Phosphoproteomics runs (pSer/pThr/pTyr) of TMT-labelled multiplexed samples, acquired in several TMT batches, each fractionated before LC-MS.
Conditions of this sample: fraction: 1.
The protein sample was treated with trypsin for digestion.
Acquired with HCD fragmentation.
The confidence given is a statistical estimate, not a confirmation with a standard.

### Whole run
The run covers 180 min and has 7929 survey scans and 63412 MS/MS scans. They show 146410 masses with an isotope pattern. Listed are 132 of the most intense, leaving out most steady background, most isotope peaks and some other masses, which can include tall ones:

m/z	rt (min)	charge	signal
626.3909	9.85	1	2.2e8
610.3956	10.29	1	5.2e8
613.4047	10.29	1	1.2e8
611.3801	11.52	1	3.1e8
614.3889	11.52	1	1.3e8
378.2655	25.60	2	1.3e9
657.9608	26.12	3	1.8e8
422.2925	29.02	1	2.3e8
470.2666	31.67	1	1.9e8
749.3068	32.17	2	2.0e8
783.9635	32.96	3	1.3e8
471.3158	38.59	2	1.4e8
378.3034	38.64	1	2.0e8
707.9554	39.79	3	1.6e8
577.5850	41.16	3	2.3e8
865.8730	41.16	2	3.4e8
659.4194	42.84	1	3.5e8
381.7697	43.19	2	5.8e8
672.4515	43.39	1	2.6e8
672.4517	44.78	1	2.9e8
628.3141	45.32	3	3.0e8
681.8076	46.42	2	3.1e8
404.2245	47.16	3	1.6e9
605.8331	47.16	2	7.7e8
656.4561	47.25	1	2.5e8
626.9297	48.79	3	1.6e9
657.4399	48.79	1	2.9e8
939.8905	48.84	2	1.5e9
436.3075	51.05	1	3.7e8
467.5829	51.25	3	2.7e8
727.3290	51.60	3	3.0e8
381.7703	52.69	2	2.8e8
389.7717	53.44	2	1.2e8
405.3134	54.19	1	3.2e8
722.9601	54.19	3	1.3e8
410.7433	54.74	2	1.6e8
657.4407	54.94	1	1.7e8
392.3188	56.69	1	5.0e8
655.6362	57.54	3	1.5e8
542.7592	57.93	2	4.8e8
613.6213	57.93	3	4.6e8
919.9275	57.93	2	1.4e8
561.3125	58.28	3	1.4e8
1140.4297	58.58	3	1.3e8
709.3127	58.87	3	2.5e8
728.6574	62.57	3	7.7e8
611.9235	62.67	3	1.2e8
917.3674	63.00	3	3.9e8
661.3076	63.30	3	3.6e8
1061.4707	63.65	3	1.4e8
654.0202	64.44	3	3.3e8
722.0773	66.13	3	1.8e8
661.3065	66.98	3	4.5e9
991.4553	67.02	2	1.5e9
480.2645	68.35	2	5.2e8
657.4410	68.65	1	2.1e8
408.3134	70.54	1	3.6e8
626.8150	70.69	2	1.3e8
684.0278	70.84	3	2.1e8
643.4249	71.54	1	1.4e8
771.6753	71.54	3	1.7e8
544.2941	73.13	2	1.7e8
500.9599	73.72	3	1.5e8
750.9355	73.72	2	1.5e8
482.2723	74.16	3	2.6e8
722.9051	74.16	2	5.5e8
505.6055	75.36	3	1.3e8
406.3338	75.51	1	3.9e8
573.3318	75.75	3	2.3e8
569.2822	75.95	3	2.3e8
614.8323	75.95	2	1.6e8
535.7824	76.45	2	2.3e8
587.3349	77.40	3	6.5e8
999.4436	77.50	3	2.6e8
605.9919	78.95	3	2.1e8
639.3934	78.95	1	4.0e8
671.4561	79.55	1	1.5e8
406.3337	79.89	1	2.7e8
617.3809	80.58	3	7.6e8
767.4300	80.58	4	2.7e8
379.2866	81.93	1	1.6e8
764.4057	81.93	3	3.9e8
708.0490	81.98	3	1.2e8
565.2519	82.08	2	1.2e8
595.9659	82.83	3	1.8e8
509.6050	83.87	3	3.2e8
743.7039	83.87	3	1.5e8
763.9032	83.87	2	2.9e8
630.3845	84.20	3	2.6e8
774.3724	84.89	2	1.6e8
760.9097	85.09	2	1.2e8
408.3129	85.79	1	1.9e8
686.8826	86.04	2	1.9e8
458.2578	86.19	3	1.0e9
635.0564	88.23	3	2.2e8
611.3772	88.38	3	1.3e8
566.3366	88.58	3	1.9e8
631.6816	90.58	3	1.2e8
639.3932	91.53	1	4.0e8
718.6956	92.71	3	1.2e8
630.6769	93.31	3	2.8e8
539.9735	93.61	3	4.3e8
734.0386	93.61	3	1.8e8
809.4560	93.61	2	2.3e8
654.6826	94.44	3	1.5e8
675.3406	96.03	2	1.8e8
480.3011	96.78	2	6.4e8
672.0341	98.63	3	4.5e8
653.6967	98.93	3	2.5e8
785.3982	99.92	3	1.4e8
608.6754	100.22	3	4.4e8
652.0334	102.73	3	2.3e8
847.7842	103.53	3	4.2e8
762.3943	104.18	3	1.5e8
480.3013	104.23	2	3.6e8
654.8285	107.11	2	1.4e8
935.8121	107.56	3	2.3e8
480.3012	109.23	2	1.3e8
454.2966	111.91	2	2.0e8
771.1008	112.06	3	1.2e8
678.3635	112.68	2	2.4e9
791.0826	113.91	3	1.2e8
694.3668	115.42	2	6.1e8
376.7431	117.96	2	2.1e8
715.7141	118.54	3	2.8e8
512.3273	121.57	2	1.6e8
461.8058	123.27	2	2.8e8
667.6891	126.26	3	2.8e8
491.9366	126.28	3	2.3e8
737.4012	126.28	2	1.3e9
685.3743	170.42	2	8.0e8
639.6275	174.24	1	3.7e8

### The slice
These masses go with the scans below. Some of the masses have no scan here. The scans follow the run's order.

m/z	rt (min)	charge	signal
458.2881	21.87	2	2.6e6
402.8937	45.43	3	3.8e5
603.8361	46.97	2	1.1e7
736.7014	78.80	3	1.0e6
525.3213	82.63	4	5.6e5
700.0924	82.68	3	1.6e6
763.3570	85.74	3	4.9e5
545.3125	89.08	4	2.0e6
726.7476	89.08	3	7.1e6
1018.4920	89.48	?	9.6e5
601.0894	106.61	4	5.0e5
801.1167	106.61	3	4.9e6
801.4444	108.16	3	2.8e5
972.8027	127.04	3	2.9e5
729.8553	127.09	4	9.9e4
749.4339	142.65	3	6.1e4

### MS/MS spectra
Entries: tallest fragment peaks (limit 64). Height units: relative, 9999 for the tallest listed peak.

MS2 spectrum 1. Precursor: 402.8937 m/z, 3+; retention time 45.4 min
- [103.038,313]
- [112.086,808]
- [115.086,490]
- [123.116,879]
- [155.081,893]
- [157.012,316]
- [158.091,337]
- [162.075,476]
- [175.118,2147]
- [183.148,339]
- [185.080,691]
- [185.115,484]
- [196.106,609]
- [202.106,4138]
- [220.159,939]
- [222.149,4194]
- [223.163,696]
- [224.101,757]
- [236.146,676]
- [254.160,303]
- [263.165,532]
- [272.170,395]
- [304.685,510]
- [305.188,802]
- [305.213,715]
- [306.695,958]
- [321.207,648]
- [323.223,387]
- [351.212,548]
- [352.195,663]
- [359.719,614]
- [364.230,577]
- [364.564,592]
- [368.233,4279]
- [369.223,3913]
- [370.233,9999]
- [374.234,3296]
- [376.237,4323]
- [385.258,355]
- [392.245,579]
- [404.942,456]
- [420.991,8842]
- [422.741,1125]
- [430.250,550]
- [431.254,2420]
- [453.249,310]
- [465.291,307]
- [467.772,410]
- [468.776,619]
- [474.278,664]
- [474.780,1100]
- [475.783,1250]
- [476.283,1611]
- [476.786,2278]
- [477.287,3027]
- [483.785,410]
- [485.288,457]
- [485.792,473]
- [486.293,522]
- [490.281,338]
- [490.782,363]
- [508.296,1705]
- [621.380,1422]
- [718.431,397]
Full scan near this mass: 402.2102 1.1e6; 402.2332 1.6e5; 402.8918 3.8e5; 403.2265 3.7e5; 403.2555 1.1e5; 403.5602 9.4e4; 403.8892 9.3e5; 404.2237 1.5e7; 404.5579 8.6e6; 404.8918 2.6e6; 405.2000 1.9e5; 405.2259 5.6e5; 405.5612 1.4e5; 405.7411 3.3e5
Call: (tmtpro)-S(ph)PLRPPR
ID confidence: almost certain, 99%
Peak assignments: {"370.233": "precursor-H3PO4+++", "368.233": "y6++", "369.223": "y3", "175.118": "y1", "508.296": "y4-NH3", "621.380": "y5-NH3", "112.086": "immonium R-NH3", "305.213": "tag ion", "352.195": "y3-NH3", "359.719": "y6-NH3++", "351.212": "y3-H2O", "263.165": "y4++", "185.115": "y3++", "718.431": "y6-NH3", "272.170": "y2", "158.091": "y1-NH3", "254.160": "y2-H2O"}

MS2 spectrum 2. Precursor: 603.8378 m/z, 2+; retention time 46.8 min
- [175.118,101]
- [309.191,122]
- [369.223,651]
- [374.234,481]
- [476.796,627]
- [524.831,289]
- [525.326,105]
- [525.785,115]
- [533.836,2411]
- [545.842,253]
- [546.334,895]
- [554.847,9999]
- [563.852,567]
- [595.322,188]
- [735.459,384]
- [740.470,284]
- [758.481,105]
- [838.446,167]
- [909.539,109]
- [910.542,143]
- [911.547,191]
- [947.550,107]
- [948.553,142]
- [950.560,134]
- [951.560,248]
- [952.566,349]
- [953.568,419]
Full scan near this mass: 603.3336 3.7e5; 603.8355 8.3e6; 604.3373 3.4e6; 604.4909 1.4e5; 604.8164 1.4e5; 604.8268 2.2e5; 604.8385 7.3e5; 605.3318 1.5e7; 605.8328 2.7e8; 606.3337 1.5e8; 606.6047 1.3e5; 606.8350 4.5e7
Call: (tmtpro)-S(ph)PLRPPR
ID confidence: about even, 60%
Peak assignments: {"554.847": "precursor-H3PO4++", "369.223": "y3", "735.459": "y6", "740.470": "b4-H3PO4", "595.322": "precursor-NH3++", "838.446": "b4", "525.326": "y4", "175.118": "y1"}

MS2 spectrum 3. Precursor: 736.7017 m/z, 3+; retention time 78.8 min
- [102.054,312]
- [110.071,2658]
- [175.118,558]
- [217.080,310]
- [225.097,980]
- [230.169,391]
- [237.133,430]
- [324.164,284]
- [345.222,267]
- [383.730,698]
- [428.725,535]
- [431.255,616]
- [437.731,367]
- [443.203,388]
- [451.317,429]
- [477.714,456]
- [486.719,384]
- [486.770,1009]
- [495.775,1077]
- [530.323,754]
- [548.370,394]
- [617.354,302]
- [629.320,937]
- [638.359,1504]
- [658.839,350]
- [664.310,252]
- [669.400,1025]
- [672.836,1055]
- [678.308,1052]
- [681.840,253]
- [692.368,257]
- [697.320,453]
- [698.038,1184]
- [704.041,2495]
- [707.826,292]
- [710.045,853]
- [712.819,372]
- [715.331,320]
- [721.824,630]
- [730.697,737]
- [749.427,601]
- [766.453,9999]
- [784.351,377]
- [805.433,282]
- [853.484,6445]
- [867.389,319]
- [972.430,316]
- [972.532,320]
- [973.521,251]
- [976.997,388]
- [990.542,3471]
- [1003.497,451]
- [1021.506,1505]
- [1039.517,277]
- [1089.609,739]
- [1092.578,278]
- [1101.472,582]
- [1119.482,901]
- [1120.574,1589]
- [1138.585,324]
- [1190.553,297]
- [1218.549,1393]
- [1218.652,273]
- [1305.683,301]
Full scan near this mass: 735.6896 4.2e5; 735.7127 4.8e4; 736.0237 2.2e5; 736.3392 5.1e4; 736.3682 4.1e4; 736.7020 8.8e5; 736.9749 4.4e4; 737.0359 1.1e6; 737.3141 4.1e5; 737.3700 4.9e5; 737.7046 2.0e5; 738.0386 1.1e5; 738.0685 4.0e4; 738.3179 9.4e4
Call: (tmtpro)-GS(ph)VSSTSEVHSPPNIGLR
ID confidence: highly likely, 95%
Peak assignments: {"766.453": "y7", "853.484": "y8", "990.542": "y9", "110.071": "immonium H", "704.041": "precursor-H3PO4+++", "1120.574": "b9-H3PO4", "1021.506": "b8-H3PO4", "1218.549": "b9", "495.775": "y9++", "672.836": "b11-H3PO4++", "678.308": "b10++", "669.400": "y6", "486.770": "y9-H2O++", "225.097": "internal HS", "629.320": "b10-H3PO4++", "1119.482": "b8", "530.323": "b3-H3PO4", "1089.609": "y10", "730.697": "precursor-H2O+++", "383.730": "y7++", "721.824": "b11++", "431.255": "b2-H3PO4", "749.427": "y7-NH3", "1101.472": "b8-H2O", "175.118": "y1", "697.320": "b4-H2O", "237.133": "internal VH", "784.351": "b5-H2O", "712.819": "b11-H2O++", "972.532": "y9-H2O", "715.331": "b4", "867.389": "b14-NH3++", "972.430": "b7-H2O", "102.054": "immonium E", "217.080": "internal SE", "617.354": "b4-H3PO4", "1305.683": "y12", "1190.553": "a9", "324.164": "internal VHS", "805.433": "b6-H3PO4", "1218.652": "y11", "345.222": "y3", "973.521": "y9-NH3"}

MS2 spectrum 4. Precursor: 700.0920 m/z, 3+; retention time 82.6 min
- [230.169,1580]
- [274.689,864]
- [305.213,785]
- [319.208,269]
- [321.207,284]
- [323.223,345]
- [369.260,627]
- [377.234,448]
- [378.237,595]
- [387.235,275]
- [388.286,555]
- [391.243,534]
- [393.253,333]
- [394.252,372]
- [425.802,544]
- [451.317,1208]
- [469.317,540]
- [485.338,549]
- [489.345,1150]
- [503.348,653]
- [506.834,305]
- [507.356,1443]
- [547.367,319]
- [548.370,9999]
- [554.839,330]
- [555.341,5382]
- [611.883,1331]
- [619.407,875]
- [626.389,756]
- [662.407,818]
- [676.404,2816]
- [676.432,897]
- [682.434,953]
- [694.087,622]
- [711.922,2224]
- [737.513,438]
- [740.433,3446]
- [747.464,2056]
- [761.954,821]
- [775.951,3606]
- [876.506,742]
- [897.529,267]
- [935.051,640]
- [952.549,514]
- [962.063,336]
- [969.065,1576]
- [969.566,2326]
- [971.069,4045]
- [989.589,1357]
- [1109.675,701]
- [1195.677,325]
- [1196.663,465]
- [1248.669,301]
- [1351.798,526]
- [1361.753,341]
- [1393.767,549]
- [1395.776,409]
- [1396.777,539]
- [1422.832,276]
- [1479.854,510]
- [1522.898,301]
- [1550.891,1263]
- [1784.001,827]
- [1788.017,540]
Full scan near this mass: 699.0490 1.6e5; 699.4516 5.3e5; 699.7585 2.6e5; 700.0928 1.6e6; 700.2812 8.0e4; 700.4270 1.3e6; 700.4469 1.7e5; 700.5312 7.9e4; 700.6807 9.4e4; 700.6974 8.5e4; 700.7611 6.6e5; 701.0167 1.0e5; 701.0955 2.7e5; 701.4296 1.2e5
Call: (tmtpro)-K(tmtpro)LSGDLEAGAPK(tmtpro)
ID confidence: almost certain, 99%
Peak assignments: {"548.370": "y2", "555.341": "b5++", "775.951": "b10++", "740.433": "b9++", "676.404": "b7++", "711.922": "b8++", "747.464": "y5", "989.589": "y7", "611.883": "b6++", "1550.891": "b10", "451.317": "y1", "676.432": "y4", "619.407": "y3", "274.689": "y2++", "305.213": "tag ion", "876.506": "y6", "1109.675": "b5", "369.260": "b1++", "694.087": "precursor-H2O+++", "425.802": "b2++", "469.317": "b3++", "1351.798": "b7", "1479.854": "b9", "737.513": "b1", "1361.753": "y11", "1248.669": "y10", "1522.898": "a10", "1422.832": "b8"}

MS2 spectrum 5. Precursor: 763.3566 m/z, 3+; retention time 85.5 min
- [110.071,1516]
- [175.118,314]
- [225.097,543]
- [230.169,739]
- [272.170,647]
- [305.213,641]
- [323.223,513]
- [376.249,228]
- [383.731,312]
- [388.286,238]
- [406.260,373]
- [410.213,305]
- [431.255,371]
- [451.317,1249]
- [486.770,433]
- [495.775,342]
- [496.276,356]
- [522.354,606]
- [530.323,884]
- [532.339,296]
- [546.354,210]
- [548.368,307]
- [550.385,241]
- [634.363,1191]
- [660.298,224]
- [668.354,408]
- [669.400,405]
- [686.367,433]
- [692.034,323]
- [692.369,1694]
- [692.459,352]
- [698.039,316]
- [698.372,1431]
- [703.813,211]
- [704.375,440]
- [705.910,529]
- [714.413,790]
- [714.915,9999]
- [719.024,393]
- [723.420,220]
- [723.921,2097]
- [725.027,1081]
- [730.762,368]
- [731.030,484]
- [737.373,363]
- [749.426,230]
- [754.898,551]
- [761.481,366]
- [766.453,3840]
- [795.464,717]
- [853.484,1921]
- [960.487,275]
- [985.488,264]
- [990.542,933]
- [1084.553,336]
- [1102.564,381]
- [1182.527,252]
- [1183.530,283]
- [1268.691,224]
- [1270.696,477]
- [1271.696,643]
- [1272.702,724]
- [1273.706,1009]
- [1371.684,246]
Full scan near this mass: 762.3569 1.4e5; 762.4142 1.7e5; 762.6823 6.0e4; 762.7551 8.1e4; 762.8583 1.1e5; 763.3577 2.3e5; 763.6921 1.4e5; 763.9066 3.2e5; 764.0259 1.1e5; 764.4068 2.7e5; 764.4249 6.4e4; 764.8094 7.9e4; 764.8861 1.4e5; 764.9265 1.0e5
Call: (tmtpro)-GS(ph)VSSTS(ph)EVHSPPNIGLR
ID confidence: about even, 45%
Could also be: (tmtpro)-GS(ph)VSST(ph)SEVHSPPNIGLR (less likely, 15%); (tmtpro)-GS(ph)VSS(ph)TSEVHSPPNIGLR (less likely, 10%); (tmtpro)-GS(ph)VS(ph)STSEVHSPPNIGLR (less likely, 5%)
The peaks do not settle the modification site.
Peak assignments for the first candidate: {"766.453": "y7", "853.484": "y8", "110.071": "immonium H", "990.542": "y9", "530.323": "b3-H3PO4", "305.213": "tag ion", "486.770": "y9-H2O++", "669.400": "y6", "431.255": "b2-H3PO4", "496.276": "y9++ isotope", "495.775": "y9++", "175.118": "y1", "383.731": "y7++", "749.426": "y7-NH3"}

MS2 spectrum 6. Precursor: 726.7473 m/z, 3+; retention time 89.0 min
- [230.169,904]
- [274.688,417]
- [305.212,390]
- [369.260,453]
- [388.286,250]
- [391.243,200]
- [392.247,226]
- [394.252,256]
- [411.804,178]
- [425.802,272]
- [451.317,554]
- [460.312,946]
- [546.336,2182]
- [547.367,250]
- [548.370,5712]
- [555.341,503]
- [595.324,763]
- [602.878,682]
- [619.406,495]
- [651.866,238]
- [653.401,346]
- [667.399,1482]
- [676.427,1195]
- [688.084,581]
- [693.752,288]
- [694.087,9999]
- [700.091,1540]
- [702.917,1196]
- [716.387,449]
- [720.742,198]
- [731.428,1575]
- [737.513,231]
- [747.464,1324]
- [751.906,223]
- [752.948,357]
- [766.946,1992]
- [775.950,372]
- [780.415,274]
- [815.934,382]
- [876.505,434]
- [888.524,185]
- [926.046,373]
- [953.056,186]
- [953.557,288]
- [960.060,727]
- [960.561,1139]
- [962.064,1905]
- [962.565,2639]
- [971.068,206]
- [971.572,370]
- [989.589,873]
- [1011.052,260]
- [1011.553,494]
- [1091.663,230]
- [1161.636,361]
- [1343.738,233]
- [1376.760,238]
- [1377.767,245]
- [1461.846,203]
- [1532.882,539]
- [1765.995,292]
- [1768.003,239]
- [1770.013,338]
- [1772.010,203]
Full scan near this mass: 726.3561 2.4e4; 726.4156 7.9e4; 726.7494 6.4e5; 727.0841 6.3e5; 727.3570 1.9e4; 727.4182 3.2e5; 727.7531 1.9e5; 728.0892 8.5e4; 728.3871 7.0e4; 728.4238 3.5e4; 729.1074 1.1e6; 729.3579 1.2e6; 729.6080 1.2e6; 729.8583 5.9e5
Compared with scan 4, this peptide measures about 79.97 Da heavier. Recurring here: scan 4's y1, y2, y2++, y3, y4, y5, y6 and y7. Shifted by that mass, divided by the ion's charge: scan 4's b5++ to 595.324, b6++ to 651.866, b7++ to 716.387, b8++ to 751.906, b9++ to 780.415.
Call: (tmtpro)-K(tmtpro)LS(ph)GDLEAGAPK(tmtpro)
ID confidence: almost certain, 99%
Peak assignments: {"694.087": "precursor-H3PO4+++", "548.370": "y2", "546.336": "b5-H3PO4++", "766.946": "b10-H3PO4++", "731.428": "b9-H3PO4++", "667.399": "b7-H3PO4++", "747.464": "y5", "702.917": "b8-H3PO4++", "676.427": "y4", "460.312": "b3-H3PO4++", "989.589": "y7", "595.324": "b5++", "602.878": "b6-H3PO4++", "451.317": "y1", "1532.882": "b10-H3PO4", "619.406": "y3", "369.260": "b1++", "716.387": "b7++", "876.505": "y6", "274.688": "y2++", "305.212": "tag ion", "815.934": "b10++", "971.572": "y7-H2O", "1161.636": "y9", "780.415": "b9++", "425.802": "b2++", "651.866": "b6++", "1343.738": "y11-H3PO4", "737.513": "b1", "1091.663": "b5-H3PO4", "751.906": "b8++", "1461.846": "b9-H3PO4", "720.742": "precursor-H2O+++"}

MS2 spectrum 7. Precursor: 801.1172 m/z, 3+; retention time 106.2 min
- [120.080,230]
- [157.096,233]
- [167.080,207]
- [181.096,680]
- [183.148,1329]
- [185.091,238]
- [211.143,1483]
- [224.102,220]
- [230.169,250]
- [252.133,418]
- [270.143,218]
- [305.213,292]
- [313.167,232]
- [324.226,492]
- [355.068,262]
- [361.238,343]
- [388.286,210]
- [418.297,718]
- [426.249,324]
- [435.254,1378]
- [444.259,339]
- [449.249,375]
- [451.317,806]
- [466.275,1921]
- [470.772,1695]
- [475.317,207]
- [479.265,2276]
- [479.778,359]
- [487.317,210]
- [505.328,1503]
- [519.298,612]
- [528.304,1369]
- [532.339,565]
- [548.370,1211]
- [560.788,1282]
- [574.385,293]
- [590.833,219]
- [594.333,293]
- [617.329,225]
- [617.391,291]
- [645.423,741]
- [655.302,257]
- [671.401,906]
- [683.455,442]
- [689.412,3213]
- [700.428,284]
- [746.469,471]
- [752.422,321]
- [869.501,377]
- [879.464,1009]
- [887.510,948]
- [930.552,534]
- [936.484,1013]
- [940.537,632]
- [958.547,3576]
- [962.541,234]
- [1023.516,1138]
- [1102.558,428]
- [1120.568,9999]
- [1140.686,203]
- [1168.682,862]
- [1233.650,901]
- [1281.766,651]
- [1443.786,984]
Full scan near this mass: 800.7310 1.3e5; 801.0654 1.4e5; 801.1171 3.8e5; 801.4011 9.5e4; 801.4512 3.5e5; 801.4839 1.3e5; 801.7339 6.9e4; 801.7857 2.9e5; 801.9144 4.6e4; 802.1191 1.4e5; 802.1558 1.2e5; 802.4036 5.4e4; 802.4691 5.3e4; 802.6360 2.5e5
Call: (tmtpro)-LSPSPTAPILPSGPSTQPPPR
ID confidence: almost certain, 99%
Peak assignments: {"1120.568": "y11", "958.547": "b7", "689.412": "b4", "466.275": "y4", "505.328": "b2", "211.143": "internal PI", "183.148": "internal PI-CO", "560.788": "y11++", "1023.516": "y10", "936.484": "y9", "879.464": "y8", "1443.786": "y14", "887.510": "b6", "671.401": "b4-H2O", "1233.650": "y12", "1168.682": "b9", "418.297": "b1", "1281.766": "b10", "940.537": "b7-H2O", "930.552": "a7", "324.226": "internal PIL", "1102.558": "y11-H2O", "252.133": "internal PTA-H2O", "869.501": "b6-H2O", "449.249": "y4-NH3", "574.385": "a3", "594.333": "y5", "305.213": "tag ion", "185.091": "internal SP", "157.096": "internal SP-CO", "617.329": "y12++", "270.143": "internal PTA", "487.317": "b2-H2O", "167.080": "internal SP-H2O", "1140.686": "a9"}

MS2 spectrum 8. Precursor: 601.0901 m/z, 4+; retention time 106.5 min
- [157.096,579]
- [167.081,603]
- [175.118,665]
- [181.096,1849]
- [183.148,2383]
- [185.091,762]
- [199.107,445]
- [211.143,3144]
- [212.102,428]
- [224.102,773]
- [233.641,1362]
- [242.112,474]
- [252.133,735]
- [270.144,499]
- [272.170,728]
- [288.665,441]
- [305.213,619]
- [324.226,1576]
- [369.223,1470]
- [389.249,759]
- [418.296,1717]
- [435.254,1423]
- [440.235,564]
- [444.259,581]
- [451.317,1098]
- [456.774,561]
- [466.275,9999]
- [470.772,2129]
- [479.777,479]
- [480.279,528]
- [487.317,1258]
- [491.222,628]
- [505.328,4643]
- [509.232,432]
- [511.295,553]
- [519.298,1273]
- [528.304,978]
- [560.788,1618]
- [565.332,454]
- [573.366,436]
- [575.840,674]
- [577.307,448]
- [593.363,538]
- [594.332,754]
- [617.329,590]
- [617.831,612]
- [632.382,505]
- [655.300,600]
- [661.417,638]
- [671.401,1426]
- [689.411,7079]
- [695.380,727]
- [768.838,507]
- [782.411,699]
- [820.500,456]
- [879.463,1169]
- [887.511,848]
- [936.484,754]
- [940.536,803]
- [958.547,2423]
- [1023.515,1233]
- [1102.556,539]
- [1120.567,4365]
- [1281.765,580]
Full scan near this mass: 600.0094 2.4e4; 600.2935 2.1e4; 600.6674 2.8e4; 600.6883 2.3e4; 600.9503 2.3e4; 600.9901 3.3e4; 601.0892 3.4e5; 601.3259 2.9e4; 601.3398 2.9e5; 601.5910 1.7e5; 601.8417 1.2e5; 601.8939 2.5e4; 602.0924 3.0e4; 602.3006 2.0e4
Same neutral mass as scan 7, in a different charge state and at about the same time. Recurring here: scan 7's y4, y5, y8, y9, y10, y11, y11++ and y12++.
Call: (tmtpro)-LSPSPTAPILPSGPSTQPPPR
ID confidence: almost certain, 99%
Peak assignments: {"466.275": "y4", "689.411": "b4", "505.328": "b2", "1120.567": "y11", "211.143": "internal PI", "958.547": "b7", "183.148": "internal PI-CO", "181.096": "internal PT-H2O", "418.296": "b1", "560.788": "y11++", "324.226": "internal PIL", "369.223": "y3", "671.401": "b4-H2O", "233.641": "y4++", "487.317": "b2-H2O", "1023.515": "y10", "879.463": "y8", "887.511": "b6", "940.536": "b7-H2O", "224.102": "internal PSG-H2O", "185.091": "internal SP", "594.332": "y5", "936.484": "y9", "252.133": "internal PTA-H2O", "272.170": "y2", "695.380": "y6", "782.411": "y7", "175.118": "y1", "661.417": "a4", "305.213": "tag ion", "617.831": "y12++ isotope", "167.081": "internal SP-H2O", "617.329": "y12++", "1281.765": "b10", "157.096": "internal SP-CO", "440.235": "y8++", "1102.556": "y11-H2O", "593.363": "internal PTAPIL", "480.279": "internal PTAPI", "270.144": "internal PTA", "242.112": "internal PSG", "565.332": "internal PILPSG", "577.307": "y5-NH3", "199.107": "internal PT"}

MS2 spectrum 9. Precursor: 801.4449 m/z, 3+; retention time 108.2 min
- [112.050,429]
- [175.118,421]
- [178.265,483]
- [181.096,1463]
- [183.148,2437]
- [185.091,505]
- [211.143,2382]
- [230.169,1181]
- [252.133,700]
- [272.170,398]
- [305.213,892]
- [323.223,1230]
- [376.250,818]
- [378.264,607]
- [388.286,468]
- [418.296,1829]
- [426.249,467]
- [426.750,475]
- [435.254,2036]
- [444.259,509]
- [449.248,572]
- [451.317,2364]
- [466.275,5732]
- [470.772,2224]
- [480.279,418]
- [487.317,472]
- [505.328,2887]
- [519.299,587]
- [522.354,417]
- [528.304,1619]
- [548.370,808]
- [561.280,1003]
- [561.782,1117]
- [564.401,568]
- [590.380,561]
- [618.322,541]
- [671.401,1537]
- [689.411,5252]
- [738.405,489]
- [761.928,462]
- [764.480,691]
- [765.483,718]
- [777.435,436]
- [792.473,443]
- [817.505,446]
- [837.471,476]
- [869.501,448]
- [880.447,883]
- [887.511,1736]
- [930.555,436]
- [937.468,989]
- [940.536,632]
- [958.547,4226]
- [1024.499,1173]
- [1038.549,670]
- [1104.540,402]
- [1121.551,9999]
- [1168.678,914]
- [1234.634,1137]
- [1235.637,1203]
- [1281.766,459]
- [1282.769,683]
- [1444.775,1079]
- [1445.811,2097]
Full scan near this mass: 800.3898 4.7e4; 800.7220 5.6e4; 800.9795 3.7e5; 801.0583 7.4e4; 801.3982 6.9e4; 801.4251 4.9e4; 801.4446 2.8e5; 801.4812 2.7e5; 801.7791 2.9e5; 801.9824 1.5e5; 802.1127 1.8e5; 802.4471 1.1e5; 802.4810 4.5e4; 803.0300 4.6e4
Against scan 8, the neutral mass is about 0.98 Da heavier. Recurring here: scan 8's b2, b4, b6, b7, b10, y1, y2 and y4. Shifted by that mass, divided by the ion's charge: scan 8's y8 to 880.447, y9 to 937.468, y10 to 1024.499, y11 to 1121.551, y11++ to 561.280.
Call: (tmtpro)-LSPSPTAPILPSGPSTQ(deam)PPPR
ID confidence: highly likely, 95%
Peak assignments: {"1121.551": "y11", "466.275": "y4", "689.411": "b4", "958.547": "b7", "505.328": "b2", "183.148": "internal PI-CO", "211.143": "internal PI", "418.296": "b1", "887.511": "b6", "671.401": "b4-H2O", "1235.637": "y12 isotope", "1024.499": "y10", "1234.634": "y12", "561.782": "y11++ isotope", "1444.775": "y14", "561.280": "y11++", "937.468": "y9", "1168.678": "b9", "305.213": "tag ion", "880.447": "y8", "1282.769": "b10 isotope", "940.536": "b7-H2O", "449.248": "y4-NH3", "185.091": "internal SP", "487.317": "b2-H2O", "1281.766": "b10", "869.501": "b6-H2O", "930.555": "a7", "175.118": "y1", "480.279": "internal PTAPI", "272.170": "y2"}

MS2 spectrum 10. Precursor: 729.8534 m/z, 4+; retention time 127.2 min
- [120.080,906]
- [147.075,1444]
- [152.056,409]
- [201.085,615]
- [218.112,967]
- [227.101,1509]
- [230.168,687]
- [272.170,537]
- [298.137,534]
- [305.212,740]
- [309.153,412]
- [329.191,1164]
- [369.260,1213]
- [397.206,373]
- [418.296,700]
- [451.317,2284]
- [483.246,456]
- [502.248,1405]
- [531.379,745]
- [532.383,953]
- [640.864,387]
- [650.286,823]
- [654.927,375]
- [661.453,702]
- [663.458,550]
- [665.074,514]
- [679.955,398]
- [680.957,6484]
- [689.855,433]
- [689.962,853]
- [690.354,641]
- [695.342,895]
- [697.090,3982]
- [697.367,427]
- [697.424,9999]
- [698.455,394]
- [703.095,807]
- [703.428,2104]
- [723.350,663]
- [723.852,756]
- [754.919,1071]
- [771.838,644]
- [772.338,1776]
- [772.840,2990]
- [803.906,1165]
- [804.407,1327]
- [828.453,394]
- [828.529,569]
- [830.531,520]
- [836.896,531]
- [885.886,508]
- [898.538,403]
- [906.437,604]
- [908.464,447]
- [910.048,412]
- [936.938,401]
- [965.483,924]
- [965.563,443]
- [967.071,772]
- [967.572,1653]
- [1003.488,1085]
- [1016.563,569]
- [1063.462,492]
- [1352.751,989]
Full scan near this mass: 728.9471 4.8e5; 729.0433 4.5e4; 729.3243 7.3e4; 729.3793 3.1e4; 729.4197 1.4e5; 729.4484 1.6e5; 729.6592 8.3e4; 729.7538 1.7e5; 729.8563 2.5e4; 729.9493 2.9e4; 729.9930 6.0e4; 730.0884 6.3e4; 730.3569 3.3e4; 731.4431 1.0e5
Call: (tmtpro)-SRPALS(ph)PLGDIDFC(cam)PPNPGPDGPR
ID confidence: highly likely, 85%
Peak assignments: {"502.248": "y10++", "804.407": "b12++ isotope", "803.906": "b12++", "329.191": "y3", "1003.488": "y10", "754.919": "b12-H3PO4++", "120.080": "immonium F", "695.342": "y7", "305.212": "tag ion", "690.354": "b10++ isotope", "906.437": "y9", "272.170": "y2", "908.464": "b14-H3PO4++", "689.855": "b10++", "898.538": "b6-H3PO4", "828.453": "b13-H3PO4++", "640.864": "b10-H3PO4++"}

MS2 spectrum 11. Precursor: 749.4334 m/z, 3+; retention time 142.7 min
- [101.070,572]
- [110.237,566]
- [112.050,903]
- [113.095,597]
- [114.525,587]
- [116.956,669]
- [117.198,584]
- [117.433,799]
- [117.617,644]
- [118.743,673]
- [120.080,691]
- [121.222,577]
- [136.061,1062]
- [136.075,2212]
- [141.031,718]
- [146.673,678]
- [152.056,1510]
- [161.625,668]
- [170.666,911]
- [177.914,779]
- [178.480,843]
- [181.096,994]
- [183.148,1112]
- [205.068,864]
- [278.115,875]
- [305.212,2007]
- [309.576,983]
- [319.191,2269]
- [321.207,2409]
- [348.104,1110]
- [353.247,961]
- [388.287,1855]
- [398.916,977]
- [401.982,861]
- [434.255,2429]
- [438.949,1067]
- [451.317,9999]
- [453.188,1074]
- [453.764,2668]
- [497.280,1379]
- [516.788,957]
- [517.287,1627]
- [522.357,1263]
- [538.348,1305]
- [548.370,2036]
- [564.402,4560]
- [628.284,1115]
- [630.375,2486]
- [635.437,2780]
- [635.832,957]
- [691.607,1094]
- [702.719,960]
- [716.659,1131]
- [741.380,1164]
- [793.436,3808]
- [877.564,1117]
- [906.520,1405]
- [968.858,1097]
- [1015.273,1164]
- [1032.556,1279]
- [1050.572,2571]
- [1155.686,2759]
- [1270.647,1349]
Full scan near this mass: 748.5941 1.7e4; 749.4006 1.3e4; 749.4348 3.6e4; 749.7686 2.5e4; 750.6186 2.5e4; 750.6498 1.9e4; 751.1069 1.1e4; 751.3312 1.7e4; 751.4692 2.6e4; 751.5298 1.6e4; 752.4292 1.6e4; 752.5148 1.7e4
Call: (tmtpro)-EPVYLSGYGVELAIK(tmtpro)
ID confidence: almost certain, 99%
Peak assignments: {"451.317": "y1", "564.402": "y2", "793.436": "b4", "635.437": "y3", "1050.572": "b7", "630.375": "b3", "434.255": "b1", "136.075": "immonium Y", "305.212": "tag ion", "906.520": "b5", "1270.647": "b9", "1032.556": "b7-H2O", "877.564": "y5"}

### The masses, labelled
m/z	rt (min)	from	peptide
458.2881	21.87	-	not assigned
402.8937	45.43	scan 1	(tmtpro)-S(ph)PLRPPR
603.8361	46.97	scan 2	(tmtpro)-S(ph)PLRPPR (uncertain)
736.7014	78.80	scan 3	(tmtpro)-GS(ph)VSSTSEVHSPPNIGLR
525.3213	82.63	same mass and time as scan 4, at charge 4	(tmtpro)-K(tmtpro)LSGDLEAGAPK(tmtpro)
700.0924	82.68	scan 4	(tmtpro)-K(tmtpro)LSGDLEAGAPK(tmtpro)
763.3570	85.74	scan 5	(tmtpro)-GS(ph)VSSTS(ph)EVHSPPNIGLR (only a guess)
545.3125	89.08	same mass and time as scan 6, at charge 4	(tmtpro)-K(tmtpro)LS(ph)GDLEAGAPK(tmtpro)
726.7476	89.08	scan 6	(tmtpro)-K(tmtpro)LS(ph)GDLEAGAPK(tmtpro)
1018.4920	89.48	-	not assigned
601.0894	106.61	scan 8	(tmtpro)-LSPSPTAPILPSGPSTQPPPR
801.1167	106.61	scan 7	(tmtpro)-LSPSPTAPILPSGPSTQPPPR
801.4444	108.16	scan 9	(tmtpro)-LSPSPTAPILPSGPSTQ(deam)PPPR
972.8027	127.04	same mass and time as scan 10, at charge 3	(tmtpro)-SRPALS(ph)PLGDIDFC(cam)PPNPGPDGPR
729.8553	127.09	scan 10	(tmtpro)-SRPALS(ph)PLGDIDFC(cam)PPNPGPDGPR
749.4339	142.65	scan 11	(tmtpro)-EPVYLSGYGVELAIK(tmtpro)